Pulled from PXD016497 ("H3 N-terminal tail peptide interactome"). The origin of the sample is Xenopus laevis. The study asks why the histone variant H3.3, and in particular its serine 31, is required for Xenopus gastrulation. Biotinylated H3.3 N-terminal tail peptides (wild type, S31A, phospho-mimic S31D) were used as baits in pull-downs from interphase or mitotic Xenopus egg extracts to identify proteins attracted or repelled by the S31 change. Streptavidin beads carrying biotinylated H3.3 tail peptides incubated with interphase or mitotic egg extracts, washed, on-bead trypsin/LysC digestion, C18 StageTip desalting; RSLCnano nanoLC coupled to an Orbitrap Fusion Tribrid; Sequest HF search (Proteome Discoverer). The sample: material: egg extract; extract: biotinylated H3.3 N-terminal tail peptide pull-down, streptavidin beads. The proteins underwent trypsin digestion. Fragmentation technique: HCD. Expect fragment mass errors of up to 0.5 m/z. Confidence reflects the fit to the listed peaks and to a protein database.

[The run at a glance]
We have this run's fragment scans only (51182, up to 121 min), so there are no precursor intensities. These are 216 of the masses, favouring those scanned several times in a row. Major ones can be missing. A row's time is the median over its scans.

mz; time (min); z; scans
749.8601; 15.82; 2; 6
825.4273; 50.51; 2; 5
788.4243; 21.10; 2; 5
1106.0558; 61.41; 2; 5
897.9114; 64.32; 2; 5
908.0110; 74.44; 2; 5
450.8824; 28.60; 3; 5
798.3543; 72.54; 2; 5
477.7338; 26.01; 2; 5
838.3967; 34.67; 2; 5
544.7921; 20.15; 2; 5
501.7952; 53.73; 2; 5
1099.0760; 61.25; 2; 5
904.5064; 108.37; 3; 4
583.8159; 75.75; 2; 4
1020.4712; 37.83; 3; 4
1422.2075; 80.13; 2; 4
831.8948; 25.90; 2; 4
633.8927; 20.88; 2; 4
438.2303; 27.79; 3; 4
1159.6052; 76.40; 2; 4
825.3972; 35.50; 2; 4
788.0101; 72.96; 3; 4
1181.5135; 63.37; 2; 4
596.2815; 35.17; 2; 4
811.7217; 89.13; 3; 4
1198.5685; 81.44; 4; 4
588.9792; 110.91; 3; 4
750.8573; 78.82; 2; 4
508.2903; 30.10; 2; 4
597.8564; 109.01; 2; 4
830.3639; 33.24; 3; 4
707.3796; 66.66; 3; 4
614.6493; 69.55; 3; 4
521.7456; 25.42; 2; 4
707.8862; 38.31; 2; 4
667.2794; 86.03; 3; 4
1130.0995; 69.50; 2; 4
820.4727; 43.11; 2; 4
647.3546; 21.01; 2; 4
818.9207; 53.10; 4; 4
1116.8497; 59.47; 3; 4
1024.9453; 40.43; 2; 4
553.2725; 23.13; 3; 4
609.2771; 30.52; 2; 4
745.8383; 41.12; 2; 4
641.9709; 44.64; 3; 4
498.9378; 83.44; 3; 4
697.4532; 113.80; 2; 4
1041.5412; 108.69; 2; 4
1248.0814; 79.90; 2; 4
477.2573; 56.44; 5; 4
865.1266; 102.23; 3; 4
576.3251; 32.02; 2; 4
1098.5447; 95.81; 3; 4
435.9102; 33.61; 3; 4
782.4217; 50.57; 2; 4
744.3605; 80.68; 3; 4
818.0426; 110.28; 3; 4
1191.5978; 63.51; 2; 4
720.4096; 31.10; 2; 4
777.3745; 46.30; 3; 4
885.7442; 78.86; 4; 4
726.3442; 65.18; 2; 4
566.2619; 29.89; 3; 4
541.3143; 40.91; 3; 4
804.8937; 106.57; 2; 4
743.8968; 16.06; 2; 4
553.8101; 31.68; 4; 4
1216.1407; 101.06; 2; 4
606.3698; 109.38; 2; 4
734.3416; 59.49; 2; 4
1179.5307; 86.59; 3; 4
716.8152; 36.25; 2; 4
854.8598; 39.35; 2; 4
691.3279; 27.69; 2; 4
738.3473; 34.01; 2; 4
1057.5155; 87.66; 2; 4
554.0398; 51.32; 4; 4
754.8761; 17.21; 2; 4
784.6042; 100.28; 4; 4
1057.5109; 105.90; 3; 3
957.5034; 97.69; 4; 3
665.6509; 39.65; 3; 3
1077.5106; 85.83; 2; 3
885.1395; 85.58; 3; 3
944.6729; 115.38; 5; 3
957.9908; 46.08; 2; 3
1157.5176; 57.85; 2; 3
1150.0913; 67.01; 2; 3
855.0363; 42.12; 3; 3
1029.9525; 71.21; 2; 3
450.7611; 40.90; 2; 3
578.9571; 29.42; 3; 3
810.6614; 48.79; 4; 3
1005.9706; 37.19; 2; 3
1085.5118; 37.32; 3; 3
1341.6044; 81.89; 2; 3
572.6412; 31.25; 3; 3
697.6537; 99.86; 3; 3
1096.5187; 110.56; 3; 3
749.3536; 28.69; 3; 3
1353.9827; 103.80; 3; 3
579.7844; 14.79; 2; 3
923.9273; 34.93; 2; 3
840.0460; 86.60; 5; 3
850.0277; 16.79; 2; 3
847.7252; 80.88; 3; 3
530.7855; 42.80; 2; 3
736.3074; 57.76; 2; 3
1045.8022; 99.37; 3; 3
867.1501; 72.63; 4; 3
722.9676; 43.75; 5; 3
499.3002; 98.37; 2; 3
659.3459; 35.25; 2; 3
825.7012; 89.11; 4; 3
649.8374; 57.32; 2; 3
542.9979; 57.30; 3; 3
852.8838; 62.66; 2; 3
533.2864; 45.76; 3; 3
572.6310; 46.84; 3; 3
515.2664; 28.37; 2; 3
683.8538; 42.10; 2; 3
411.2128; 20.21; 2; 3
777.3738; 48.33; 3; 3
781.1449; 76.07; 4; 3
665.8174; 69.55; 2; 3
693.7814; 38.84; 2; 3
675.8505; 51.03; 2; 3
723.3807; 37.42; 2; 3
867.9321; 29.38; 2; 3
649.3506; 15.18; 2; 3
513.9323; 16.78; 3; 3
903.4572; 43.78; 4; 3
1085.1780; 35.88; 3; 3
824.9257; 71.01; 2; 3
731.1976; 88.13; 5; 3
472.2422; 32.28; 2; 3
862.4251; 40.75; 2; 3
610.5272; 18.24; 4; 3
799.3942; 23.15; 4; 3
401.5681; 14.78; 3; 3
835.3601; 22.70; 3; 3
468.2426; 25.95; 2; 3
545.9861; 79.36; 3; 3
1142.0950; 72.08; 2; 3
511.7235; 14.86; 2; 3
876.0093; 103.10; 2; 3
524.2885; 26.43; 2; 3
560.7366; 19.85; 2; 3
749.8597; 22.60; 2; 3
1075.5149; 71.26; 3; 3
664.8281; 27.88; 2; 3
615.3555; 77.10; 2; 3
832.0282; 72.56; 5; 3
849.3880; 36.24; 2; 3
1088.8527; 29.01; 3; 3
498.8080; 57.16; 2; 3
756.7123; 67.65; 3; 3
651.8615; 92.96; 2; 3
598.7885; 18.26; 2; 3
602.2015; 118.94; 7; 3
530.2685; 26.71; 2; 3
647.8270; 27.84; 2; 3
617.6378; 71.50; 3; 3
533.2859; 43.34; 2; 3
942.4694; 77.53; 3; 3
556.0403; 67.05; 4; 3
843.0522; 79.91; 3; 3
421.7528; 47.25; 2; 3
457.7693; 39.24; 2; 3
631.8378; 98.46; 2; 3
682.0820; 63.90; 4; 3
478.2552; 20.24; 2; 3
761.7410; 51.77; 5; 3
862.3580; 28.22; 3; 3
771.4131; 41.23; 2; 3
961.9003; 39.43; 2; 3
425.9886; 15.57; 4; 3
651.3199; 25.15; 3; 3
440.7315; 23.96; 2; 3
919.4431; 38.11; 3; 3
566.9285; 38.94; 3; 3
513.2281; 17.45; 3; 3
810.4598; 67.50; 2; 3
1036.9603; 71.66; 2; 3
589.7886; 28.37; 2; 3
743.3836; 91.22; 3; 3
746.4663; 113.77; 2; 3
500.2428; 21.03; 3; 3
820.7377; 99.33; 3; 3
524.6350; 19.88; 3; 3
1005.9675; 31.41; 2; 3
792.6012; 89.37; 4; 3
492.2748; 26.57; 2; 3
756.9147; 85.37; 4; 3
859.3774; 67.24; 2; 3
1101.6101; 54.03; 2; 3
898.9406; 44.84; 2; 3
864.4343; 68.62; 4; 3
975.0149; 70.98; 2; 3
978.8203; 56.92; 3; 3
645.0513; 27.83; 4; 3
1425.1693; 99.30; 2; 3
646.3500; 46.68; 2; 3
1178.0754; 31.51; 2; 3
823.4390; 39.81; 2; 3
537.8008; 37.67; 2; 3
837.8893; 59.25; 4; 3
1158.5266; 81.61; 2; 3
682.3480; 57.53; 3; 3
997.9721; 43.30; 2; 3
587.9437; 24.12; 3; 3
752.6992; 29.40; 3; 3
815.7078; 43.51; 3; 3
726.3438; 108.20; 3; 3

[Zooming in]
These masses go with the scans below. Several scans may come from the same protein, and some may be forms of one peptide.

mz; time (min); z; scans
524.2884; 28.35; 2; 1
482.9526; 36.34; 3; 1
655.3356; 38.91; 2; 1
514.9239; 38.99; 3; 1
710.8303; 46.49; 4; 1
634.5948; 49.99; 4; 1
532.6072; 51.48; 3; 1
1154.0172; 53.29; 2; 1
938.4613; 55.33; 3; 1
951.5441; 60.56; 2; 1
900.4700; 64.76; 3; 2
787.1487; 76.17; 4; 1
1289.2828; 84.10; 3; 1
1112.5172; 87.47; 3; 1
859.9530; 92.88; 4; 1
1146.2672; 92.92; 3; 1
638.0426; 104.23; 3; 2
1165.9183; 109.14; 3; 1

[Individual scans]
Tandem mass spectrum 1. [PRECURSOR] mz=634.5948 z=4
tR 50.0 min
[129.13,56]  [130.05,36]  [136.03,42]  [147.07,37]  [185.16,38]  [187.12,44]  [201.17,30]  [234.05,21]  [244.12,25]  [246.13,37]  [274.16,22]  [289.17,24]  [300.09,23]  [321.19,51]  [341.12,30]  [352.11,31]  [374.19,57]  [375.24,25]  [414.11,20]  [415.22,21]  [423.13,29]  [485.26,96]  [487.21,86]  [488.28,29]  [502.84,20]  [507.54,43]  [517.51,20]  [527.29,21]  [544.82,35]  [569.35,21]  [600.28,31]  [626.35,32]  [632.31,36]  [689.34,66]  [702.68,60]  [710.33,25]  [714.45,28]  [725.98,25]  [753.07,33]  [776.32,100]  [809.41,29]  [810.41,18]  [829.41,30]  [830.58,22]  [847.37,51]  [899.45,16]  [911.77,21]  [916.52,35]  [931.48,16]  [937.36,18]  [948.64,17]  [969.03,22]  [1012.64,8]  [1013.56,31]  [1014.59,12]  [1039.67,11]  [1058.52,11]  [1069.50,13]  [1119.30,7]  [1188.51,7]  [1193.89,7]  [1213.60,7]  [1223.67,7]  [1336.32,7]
Match: VLRKEPYVSTFTTPSDNLLAQR, probable, 90%
Peak assignments: 136.03 is imm. Y | 185.16 is a2 or b3(2+) | 244.12 is y4(2+) | 341.12 is a3 | 374.19 is y3 | 415.22 is y7(2+) | 487.21 is y4 | 488.28 is y4 isotope | 600.28 is y5 | 626.35 is b5 | 714.45 is y6 | 753.07 is b13-H2O(2+) | 776.32 is y14(2+) | 829.41 is y7 | 899.45 is y8-NH3 | 911.77 is b16(2+) | 916.52 is y8 | 1013.56 is y9 | 1014.59 is y9 isotope

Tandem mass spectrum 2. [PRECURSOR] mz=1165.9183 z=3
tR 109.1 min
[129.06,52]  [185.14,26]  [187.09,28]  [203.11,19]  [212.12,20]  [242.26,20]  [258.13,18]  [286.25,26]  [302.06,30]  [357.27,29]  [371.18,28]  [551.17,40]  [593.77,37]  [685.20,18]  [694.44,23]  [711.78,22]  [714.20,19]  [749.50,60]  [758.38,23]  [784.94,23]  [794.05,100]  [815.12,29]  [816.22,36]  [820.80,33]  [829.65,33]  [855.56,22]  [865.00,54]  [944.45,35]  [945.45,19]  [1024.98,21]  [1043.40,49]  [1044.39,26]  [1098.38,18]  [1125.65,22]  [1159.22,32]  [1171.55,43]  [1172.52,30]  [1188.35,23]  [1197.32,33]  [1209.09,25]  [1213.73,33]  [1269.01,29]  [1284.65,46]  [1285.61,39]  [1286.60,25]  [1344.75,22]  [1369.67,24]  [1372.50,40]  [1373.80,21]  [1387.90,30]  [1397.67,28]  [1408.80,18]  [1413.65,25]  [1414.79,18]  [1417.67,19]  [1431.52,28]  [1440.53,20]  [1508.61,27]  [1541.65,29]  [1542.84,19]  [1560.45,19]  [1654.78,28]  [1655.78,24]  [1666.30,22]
Match: TLAAIKEQSEDVTEAAAILQELQVETYGSMEK, secure, 99%
Peak assignments: 129.06 is y1-H2O | 187.09 is a2 | 258.13 is a3 or y2-H2O | 286.25 is b3 | 357.27 is b4 | 551.17 is y5 | 593.77 is b11(2+) | 714.20 is y6 | 758.38 is b14(2+) | 794.05 is b15(2+) | 815.12 is y7 | 829.65 is b16(2+) | 855.56 is b8 | 865.00 is b17(2+) | 944.45 is y8 | 945.45 is y8 isotope | 1043.40 is y9 | 1044.39 is y9 isotope | 1171.55 is y10 | 1172.52 is y10 isotope | 1284.65 is y11 | 1369.67 is b13-NH3 | 1413.65 is y12 | 1414.79 is y12 isotope | 1541.65 is y13 | 1542.84 is y13 isotope | 1654.78 is y14 | 1655.78 is y14 isotope | 1666.30 is b31-H2O(2+)

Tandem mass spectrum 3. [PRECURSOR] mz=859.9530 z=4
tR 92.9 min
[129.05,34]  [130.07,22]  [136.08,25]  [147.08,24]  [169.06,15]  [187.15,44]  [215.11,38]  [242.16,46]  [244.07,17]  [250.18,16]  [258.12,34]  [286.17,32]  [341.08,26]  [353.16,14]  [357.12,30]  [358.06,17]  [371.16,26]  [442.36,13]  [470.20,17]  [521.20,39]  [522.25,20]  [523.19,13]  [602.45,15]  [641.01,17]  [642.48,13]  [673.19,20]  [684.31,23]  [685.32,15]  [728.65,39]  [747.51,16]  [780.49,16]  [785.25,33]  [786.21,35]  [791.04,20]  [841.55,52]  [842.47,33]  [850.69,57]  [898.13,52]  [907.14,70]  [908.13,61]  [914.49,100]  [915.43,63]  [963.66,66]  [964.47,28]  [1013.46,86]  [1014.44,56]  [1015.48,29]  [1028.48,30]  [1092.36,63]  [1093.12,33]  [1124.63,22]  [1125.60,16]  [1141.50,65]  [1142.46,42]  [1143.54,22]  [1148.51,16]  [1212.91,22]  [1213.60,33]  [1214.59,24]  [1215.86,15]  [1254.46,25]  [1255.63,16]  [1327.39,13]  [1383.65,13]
Match: TLAAIKEQSGDVKEAASILQELQVETYGSMVK, secure, 99%
Peak assignments: 129.05 is y1-H2O | 136.08 is imm. Y | 147.08 is y1 | 187.15 is a2 | 215.11 is b2 | 258.12 is a3 | 286.17 is b3 | 357.12 is b4 | 470.20 is b5 | 521.20 is y5 | 684.31 is y6 | 728.65 is b21(3+) | 785.25 is y7 | 850.69 is b17(2+) | 907.14 is b18(2+) | 914.49 is y8 | 915.43 is y8 isotope | 963.66 is b19(2+) | 1013.46 is y9 | 1014.44 is y9 isotope | 1092.36 is b21(2+) | 1141.50 is y10 | 1142.46 is y10 isotope | 1148.51 is b22(2+) | 1212.91 is b23(2+) | 1213.60 is b12 | 1214.59 is b12 isotope | 1254.46 is y11 | 1255.63 is y11 isotope | 1383.65 is y12

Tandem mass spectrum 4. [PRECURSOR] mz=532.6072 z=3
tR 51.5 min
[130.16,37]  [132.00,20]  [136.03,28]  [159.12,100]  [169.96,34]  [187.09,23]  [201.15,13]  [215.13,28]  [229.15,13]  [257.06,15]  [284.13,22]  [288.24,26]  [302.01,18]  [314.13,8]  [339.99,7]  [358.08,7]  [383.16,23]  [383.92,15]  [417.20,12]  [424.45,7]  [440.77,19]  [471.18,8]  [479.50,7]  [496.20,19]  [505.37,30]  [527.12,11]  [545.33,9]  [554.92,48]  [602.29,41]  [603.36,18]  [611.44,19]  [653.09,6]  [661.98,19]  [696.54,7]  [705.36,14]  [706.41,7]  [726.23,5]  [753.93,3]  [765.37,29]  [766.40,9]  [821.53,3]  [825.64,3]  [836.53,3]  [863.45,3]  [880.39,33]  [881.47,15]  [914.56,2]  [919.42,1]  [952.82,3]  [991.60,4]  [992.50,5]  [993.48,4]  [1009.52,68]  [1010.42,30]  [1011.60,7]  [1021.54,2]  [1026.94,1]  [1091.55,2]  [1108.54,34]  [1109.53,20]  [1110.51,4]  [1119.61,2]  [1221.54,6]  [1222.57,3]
Match: WSTLVEDYGKELR, secure, 99%
Peak assignments: 136.03 is imm. Y | 159.12 is imm. W | 257.06 is b2-NH3 | 288.24 is y2 | 383.16 is y6(2+) | 417.20 is y3 | 440.77 is y7(2+) | 496.20 is y8-H2O(2+) | 505.37 is y8(2+) | 545.33 is y4 | 554.92 is y9(2+) | 602.29 is y5 | 603.36 is y5 isotope | 611.44 is y10(2+) | 661.98 is y11(2+) | 696.54 is y12-H2O(2+) | 705.36 is y12(2+) | 765.37 is y6 | 766.40 is y6 isotope | 863.45 is y7-NH3 | 880.39 is y7 | 881.47 is y7 isotope | 992.50 is y8-NH3 | 1009.52 is y8 | 1010.42 is y8 isotope | 1091.55 is y9-NH3 | 1108.54 is y9 | 1109.53 is y9 isotope | 1221.54 is y10 | 1222.57 is y10 isotope

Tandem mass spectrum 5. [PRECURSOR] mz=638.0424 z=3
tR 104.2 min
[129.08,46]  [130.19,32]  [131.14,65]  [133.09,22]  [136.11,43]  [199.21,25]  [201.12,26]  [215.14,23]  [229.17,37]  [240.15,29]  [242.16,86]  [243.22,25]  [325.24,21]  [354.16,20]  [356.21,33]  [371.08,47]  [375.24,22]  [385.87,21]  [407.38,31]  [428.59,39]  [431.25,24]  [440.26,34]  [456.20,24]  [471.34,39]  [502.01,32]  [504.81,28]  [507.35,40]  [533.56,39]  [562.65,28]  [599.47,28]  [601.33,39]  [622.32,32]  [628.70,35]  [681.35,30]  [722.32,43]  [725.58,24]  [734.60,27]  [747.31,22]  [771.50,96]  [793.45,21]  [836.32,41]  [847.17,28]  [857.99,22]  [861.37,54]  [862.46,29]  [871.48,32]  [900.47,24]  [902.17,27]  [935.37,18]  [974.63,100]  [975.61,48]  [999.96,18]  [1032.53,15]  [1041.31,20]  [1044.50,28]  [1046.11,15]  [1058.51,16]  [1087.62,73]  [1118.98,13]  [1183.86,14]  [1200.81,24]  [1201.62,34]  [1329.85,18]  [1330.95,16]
Match: LQEVIEILLSLEKQTR, secure, 99%
Peak assignments: 242.16 is b2 | 354.16 is b3-NH3 | 371.08 is b3 | 431.25 is y7(2+) | 601.33 is y10(2+) | 722.32 is y12(2+) | 771.50 is y13(2+) | 836.32 is y14(2+) | 861.37 is y7 | 862.46 is y7 isotope | 900.47 is y15(2+) | 974.63 is y8 | 975.61 is y8 isotope | 1087.62 is y9 | 1200.81 is y10 | 1329.85 is y11 | 1330.95 is y11 isotope

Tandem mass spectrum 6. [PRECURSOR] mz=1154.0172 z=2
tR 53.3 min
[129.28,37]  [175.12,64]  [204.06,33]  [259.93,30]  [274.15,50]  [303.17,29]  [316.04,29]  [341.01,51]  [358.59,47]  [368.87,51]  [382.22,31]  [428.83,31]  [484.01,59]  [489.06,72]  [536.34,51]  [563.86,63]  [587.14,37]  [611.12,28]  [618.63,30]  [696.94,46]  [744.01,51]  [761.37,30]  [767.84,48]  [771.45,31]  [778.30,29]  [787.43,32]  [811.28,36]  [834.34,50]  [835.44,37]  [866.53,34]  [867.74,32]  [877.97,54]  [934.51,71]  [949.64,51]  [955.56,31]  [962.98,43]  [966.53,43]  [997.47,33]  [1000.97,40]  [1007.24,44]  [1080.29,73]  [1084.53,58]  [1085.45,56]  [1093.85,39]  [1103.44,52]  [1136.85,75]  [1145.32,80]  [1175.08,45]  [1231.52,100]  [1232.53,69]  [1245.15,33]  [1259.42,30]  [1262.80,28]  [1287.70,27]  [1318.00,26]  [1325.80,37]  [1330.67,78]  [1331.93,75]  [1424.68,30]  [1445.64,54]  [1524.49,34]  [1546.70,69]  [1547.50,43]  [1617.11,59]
Match: EGSLDSTATDVFSYSEEGEKR, secure, 99%
Peak assignments: 175.12 is y1 | 274.15 is b3 | 303.17 is y2 | 761.37 is b8 | 834.34 is y7 | 997.47 is y8 | 1084.53 is y9 | 1145.32 is precursor-H2O(2+) | 1231.52 is y10 | 1232.53 is y10 isotope | 1330.67 is y11 | 1445.64 is y12 | 1546.70 is y13

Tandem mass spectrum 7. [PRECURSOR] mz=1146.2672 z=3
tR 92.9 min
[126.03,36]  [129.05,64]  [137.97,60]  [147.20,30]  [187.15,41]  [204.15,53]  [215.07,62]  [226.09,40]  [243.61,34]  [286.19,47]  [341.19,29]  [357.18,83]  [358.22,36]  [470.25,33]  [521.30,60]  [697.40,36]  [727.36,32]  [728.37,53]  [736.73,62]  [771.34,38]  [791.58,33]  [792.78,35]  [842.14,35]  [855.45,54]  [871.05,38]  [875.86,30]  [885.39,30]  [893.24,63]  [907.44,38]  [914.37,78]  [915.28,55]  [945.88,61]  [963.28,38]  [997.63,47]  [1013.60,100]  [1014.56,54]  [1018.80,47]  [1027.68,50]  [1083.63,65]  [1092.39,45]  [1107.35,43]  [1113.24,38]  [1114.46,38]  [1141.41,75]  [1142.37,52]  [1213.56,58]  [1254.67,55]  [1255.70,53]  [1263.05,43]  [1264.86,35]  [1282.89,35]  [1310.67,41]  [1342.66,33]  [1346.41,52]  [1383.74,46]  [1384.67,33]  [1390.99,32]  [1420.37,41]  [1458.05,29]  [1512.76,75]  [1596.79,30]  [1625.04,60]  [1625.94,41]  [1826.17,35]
Same neutral mass as scan 3, at another charge and at about the same time. The peaks in common include scan 3's b21(2+), y1, y5, y8, y9, y10, y11 and y12.
Match: TLAAIKEQSGDVKEAASILQELQVETYGSMVK, secure, 99%
Peak assignments: 129.05 is y1-H2O | 147.20 is y1 | 187.15 is a2 | 215.07 is b2 | 286.19 is b3 | 357.18 is b4 | 470.25 is b5 | 521.30 is y5 | 727.36 is b7 | 771.34 is b15(2+) | 855.45 is b8 | 907.44 is b18(2+) | 914.37 is y8 | 915.28 is y8 isotope | 1013.60 is y9 | 1014.56 is y9 isotope | 1027.68 is b20(2+) or y28(3+) | 1092.39 is b21(2+) | 1114.46 is b11 | 1141.41 is y10 | 1142.37 is y10 isotope | 1213.56 is b12 | 1254.67 is y11 | 1255.70 is y11 isotope | 1383.74 is y12 | 1384.67 is y12 isotope | 1420.37 is y26(2+) | 1596.79 is b30(2+) | 1625.04 is y14 | 1625.94 is y14 isotope

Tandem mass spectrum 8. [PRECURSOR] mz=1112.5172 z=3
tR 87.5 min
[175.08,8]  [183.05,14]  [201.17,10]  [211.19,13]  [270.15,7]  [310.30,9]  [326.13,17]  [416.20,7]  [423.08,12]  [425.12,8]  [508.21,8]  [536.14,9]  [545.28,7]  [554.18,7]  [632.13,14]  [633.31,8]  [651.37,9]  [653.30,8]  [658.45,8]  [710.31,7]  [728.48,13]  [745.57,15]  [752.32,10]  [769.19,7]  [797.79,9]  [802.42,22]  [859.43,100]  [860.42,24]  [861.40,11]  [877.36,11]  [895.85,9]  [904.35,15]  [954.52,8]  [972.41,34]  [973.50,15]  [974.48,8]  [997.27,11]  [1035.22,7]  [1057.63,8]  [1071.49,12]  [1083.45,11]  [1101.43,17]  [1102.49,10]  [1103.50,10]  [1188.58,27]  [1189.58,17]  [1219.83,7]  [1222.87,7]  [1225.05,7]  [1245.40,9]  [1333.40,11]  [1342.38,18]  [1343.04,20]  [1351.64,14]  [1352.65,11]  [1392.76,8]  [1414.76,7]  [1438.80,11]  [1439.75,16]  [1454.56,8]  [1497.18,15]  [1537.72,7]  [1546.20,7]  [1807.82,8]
Match: EVDPLVYNMSHEDPGDVSYSEIGGLSEQIR, secure, 99%
Peak assignments: 175.08 is y1 | 201.17 is a2 | 211.19 is b2-H2O | 270.15 is y2-H2O | 326.13 is b3-H2O | 416.20 is y3 | 423.08 is b4-H2O | 536.14 is b5-H2O | 545.28 is y4 | 554.18 is b5 | 632.13 is y5 | 633.31 is y5 isotope | 653.30 is b6 | 728.48 is y6-NH3 | 745.57 is y6 | 769.19 is y14(2+) | 802.42 is y7 | 859.43 is y8 | 860.42 is y8 isotope | 904.35 is y17(2+) | 954.52 is y9-H2O | 972.41 is y9 | 973.50 is y9 isotope | 1083.45 is y10-H2O | 1101.43 is y10 | 1102.49 is y10 isotope | 1188.58 is y11 | 1189.58 is y11 isotope | 1342.38 is y24(2+) | 1351.64 is y12 | 1414.76 is b12 | 1438.80 is y13 | 1497.18 is y27(2+) | 1537.72 is y14

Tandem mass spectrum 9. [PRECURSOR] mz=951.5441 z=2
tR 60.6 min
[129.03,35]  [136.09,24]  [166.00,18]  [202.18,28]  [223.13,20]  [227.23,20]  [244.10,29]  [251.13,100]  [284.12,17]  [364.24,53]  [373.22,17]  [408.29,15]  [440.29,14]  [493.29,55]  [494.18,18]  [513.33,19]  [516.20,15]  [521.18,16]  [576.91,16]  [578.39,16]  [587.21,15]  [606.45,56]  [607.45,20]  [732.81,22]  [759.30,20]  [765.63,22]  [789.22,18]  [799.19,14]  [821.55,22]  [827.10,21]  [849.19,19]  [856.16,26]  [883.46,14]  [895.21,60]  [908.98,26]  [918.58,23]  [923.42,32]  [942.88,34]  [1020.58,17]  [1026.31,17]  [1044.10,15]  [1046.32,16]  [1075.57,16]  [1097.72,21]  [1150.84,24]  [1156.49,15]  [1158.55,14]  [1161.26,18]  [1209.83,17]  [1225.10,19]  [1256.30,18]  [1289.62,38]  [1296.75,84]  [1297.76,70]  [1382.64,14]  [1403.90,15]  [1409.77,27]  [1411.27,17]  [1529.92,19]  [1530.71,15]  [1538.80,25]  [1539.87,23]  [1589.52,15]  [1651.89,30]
Match: IHIELPNEQARLDILK, probable, 90%
Peak assignments: 129.03 is y1-H2O | 223.13 is a2 | 251.13 is b2 | 364.24 is b3 | 373.22 is y3 | 493.29 is b4 | 494.18 is b4 isotope | 578.39 is a5 | 606.45 is b5 | 607.45 is b5 isotope | 765.63 is b13(2+) | 895.21 is y15(2+) | 942.88 is precursor-H2O(2+) | 1296.75 is y11 | 1297.76 is y11 isotope | 1409.77 is y12 | 1529.92 is b13 | 1538.80 is y13 | 1539.87 is y13 isotope | 1651.89 is y14

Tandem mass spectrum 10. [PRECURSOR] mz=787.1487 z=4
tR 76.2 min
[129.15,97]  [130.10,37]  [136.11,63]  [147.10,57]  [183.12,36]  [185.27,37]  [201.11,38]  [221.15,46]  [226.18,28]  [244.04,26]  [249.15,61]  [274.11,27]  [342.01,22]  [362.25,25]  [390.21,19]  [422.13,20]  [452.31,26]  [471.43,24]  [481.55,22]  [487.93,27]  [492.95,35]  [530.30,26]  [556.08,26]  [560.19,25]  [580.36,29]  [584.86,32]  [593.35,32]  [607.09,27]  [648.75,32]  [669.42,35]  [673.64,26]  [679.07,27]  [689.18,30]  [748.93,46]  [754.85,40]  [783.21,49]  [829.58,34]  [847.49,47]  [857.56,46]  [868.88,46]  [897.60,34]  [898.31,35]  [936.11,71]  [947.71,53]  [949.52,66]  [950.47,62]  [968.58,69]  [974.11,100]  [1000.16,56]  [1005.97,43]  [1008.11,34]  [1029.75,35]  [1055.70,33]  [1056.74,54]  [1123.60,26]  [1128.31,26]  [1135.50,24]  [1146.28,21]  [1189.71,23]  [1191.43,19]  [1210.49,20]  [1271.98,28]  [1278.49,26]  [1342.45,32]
Match: none found

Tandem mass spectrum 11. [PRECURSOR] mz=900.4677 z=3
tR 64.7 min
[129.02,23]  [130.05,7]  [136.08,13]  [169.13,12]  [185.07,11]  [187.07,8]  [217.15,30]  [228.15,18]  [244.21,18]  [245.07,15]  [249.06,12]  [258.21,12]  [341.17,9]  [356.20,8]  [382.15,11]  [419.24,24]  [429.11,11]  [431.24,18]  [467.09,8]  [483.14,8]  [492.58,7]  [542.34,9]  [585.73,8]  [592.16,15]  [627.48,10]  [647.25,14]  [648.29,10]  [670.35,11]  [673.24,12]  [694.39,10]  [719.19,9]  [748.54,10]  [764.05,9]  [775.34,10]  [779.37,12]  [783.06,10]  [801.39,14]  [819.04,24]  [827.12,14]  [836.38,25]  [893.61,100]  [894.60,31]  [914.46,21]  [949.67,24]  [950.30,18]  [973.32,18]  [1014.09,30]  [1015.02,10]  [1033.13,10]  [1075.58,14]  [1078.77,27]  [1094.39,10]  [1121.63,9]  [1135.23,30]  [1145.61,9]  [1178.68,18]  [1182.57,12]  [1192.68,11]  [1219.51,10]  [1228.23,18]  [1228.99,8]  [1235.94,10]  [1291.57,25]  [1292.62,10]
Match: LMADLEKLPGNLLSEDGKQEVSGQK, secure, 99%
Peak assignments: 217.15 is a2 | 419.24 is y4 | 431.24 is b4 or y12(3+) | 647.25 is y6 | 673.24 is b6 | 748.54 is b14(2+) | 775.34 is y7 | 801.39 is b7 | 893.61 is y17(2+) | 914.46 is b8 | 950.30 is y18(2+) | 1014.09 is y19(2+) | 1075.58 is y10 | 1078.77 is y20(2+) | 1135.23 is y21(2+) | 1182.57 is b11 | 1192.68 is y22(2+) | 1228.23 is y23(2+) | 1291.57 is y12 | 1292.62 is y12 isotope

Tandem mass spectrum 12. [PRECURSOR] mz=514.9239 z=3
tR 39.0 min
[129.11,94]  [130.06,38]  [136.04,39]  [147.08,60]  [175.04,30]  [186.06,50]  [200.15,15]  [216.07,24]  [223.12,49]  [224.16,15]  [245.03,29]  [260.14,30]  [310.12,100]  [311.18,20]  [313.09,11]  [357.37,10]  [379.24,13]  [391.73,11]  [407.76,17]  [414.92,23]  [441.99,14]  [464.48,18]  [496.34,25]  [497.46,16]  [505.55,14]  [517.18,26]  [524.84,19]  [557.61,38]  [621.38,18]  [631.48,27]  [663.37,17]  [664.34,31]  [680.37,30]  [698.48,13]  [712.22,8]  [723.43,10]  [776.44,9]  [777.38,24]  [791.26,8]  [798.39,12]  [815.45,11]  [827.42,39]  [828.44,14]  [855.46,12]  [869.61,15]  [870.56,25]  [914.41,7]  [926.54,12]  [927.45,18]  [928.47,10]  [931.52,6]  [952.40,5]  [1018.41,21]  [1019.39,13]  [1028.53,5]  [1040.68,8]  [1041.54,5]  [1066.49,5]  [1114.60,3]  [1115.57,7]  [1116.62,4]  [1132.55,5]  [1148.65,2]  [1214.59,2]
Match: unidentified

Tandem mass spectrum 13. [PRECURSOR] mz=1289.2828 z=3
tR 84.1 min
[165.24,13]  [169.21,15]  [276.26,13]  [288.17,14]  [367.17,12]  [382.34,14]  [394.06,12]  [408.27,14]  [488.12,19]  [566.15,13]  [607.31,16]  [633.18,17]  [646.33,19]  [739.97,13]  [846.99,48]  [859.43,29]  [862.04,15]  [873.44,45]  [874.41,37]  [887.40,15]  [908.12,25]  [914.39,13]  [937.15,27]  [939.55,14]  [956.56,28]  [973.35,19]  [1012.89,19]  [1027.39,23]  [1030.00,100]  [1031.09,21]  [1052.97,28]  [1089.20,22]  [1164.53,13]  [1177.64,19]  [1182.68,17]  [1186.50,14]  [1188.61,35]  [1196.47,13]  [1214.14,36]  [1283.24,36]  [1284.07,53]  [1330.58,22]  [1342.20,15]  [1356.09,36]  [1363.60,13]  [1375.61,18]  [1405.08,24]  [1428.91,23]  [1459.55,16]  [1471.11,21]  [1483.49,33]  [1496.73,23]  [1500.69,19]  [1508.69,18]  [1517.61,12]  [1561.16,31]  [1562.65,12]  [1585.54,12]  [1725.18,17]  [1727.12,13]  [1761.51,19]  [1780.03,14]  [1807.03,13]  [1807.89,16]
Match: YLPREVDPLVYNMSHEDPGDVSYSEIGGLSEQIR at M+1, probable, 90%
Peak assignments: 288.17 is y2 | 859.43 is y8 | 873.44 is b7 | 908.12 is b15(2+) | 1030.00 is b17(2+) | 1164.53 is b20(2+) or b10-H2O | 1182.68 is b10 | 1188.61 is y11 | 1214.14 is b21(2+) | 1283.24 is precursor-H2O(3+) | 1342.20 is y24(2+) | 1459.55 is b12 | 1496.73 is y27(2+) | 1561.16 is b28(2+) | 1725.18 is b31(2+) | 1807.03 is y17 | 1807.89 is y17 isotope

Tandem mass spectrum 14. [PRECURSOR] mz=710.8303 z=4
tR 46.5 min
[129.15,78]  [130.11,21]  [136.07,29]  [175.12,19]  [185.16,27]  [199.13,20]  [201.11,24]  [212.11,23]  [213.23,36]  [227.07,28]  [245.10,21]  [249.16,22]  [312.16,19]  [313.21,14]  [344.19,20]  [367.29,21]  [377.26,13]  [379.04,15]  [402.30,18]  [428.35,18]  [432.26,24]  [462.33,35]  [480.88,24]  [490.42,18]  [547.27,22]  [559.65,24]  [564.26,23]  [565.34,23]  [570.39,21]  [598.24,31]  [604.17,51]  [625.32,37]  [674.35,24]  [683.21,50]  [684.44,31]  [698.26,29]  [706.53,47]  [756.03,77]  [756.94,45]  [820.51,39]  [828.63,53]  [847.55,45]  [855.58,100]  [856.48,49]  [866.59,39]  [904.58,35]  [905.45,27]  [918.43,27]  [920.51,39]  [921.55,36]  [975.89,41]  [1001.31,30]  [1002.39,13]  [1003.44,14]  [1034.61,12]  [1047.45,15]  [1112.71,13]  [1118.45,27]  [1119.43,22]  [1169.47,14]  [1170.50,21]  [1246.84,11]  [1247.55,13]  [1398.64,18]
Match: no peptide assigned

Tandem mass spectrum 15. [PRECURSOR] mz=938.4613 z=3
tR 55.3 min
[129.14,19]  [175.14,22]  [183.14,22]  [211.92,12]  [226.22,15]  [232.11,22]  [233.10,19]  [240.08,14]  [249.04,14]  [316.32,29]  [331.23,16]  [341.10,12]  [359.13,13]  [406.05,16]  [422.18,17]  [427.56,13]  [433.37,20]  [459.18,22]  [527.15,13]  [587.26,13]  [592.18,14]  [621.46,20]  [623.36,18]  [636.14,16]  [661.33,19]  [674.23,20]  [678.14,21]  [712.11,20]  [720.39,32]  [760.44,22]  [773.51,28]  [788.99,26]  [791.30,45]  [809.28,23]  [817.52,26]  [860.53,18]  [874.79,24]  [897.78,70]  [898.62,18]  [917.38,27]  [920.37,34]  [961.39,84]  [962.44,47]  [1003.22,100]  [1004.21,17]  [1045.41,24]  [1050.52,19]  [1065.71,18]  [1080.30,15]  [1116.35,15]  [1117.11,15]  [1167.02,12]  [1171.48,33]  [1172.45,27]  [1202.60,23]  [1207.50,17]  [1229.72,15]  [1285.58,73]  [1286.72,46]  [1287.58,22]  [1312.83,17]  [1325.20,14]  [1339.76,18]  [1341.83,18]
Match: STSTPYTAPGGPPTNVGGPITANSEQVGR, probable, 90%
Peak assignments: 175.14 is y1 | 232.11 is y2 | 331.23 is y3 | 359.13 is b4-H2O | 459.18 is y4 | 791.30 is b8-H2O or y16-H2O(2+) | 809.28 is b8 | 897.78 is y18(2+) | 961.39 is y9 | 962.44 is y9 isotope | 1003.22 is y21(2+) | 1171.48 is y11 | 1172.45 is y11 isotope | 1285.58 is y13 | 1286.72 is y13 isotope

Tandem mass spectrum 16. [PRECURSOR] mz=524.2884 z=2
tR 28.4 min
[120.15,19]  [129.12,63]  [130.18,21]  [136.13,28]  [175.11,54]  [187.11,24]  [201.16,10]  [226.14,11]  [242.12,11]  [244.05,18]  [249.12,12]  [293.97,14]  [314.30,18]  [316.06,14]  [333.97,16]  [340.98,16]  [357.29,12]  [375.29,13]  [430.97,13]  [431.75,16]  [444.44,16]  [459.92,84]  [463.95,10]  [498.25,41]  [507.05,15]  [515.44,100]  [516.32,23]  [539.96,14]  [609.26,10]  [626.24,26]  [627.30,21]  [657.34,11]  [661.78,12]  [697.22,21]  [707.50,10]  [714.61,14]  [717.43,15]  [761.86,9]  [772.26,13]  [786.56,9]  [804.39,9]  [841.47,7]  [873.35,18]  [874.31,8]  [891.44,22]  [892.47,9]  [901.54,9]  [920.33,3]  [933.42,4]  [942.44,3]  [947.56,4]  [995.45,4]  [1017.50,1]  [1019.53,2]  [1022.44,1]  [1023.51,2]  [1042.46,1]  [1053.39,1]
Match: no peptide assigned

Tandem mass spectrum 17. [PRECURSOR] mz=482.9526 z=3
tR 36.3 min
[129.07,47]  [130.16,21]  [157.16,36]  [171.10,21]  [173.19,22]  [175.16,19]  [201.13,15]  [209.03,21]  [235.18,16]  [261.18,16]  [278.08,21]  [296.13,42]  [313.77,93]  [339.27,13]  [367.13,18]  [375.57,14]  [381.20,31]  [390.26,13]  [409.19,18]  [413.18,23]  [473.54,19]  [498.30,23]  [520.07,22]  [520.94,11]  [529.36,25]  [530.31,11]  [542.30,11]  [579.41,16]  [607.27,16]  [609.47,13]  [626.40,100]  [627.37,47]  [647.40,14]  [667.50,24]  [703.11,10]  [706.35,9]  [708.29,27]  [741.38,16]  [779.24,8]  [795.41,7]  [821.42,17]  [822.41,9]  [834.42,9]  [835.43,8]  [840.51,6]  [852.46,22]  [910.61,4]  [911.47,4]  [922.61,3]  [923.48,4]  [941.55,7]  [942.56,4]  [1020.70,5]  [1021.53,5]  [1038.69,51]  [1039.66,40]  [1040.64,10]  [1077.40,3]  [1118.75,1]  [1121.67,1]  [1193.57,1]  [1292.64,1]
Match: SLLAVTRVTPAYR, secure, 98%
Peak assignments: 157.16 is y1-H2O | 173.19 is a2 | 175.16 is y1 | 201.13 is b2 | 296.13 is b3-H2O | 367.13 is b4-H2O | 409.19 is y3 | 520.07 is b10(2+) | 607.27 is y5 | 706.35 is y6 | 741.38 is b7 | 840.51 is b8 | 923.48 is b9-H2O | 941.55 is b9 | 942.56 is b9 isotope | 1020.70 is b10-H2O | 1038.69 is b10 | 1039.66 is b10 isotope

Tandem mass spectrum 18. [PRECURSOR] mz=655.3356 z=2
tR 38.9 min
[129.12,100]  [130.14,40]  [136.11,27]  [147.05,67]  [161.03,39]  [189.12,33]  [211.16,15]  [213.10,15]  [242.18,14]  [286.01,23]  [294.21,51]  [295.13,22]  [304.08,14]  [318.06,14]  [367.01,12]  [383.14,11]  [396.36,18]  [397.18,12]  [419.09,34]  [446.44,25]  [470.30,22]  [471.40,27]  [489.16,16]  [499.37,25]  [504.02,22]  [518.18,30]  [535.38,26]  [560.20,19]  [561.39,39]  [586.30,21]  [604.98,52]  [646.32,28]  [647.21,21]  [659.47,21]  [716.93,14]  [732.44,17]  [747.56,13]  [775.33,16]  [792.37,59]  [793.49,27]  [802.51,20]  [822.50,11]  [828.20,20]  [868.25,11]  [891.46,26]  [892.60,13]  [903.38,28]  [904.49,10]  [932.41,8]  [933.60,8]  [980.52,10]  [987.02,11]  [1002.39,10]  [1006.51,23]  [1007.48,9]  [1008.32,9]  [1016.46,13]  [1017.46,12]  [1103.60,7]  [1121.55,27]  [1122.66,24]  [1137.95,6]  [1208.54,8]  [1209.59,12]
Match: TSDDVKEQIFK, secure, 99%
Peak assignments: 129.12 is y1-H2O | 147.05 is y1 | 161.03 is a2 | 189.12 is b2 | 286.01 is b3-H2O | 294.21 is y2 | 304.08 is b3 | 419.09 is b4 | 446.44 is y7(2+) | 504.02 is y8(2+) | 518.18 is b5 | 535.38 is y4 | 561.39 is y9(2+) | 604.98 is y10(2+) | 775.33 is b7 | 792.37 is y6 | 793.49 is y6 isotope | 891.46 is y7 | 892.60 is y7 isotope | 903.38 is b8 | 904.49 is b8 isotope | 1006.51 is y8 | 1007.48 is y8 isotope | 1016.46 is b9 | 1103.60 is y9-H2O | 1121.55 is y9 | 1122.66 is y9 isotope | 1208.54 is y10

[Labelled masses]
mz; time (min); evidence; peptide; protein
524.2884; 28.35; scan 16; unknown; -
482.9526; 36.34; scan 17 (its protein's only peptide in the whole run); SLLAVTRVTPAYR; atg13.S (rests on one peptide)
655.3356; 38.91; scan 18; TSDDVKEQIFK; a variant or close relative of rps13
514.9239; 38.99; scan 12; unknown; -
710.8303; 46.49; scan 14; unknown; -
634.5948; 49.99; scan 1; VLRKEPYVSTFTTPSDNLLAQR; aurkb-a
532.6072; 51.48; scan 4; WSTLVEDYGKELR; Psmd12
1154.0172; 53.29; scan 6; EGSLDSTATDVFSYSEEGEKR; Psmd12
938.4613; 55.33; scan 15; STSTPYTAPGGPPTNVGGPITANSEQVGR; tom1l2.S
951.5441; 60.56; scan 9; IHIELPNEQARLDILK; psmc6.L
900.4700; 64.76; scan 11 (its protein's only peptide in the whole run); LMADLEKLPGNLLSEDGKQEVSGQK; Cell division cycle-associated protein 7 isoform X1 (A0A8J0U8Q3) (rests on one peptide)
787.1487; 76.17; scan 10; unknown; -
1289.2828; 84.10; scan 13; YLPREVDPLVYNMSHEDPGDVSYSEIGGLSEQIR at M+1; psmc6.L
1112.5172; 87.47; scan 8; EVDPLVYNMSHEDPGDVSYSEIGGLSEQIR; psmc6.L
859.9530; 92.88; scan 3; TLAAIKEQSGDVKEAASILQELQVETYGSMVK; Psmd12
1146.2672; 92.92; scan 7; TLAAIKEQSGDVKEAASILQELQVETYGSMVK; Psmd12
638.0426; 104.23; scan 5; LQEVIEILLSLEKQTR; Psmd12
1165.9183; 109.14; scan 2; TLAAIKEQSEDVTEAAAILQELQVETYGSMEK; a variant or close relative of Psmd12

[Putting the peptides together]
- Scans 2, 3, 4, 5, 6 and 7: 5 peptides of 26S proteasome non-ATPase regulatory subunit 12 (Psmd12, Q7ZTL2) or of its close relatives.
- Scans 8, 9 and 13: 3 peptides of 26S proteasome regulatory subunit 10B (psmc6.L, A0A1L8F9T2). These scans cover residues 124-157 and 313-328 of its 403 residues.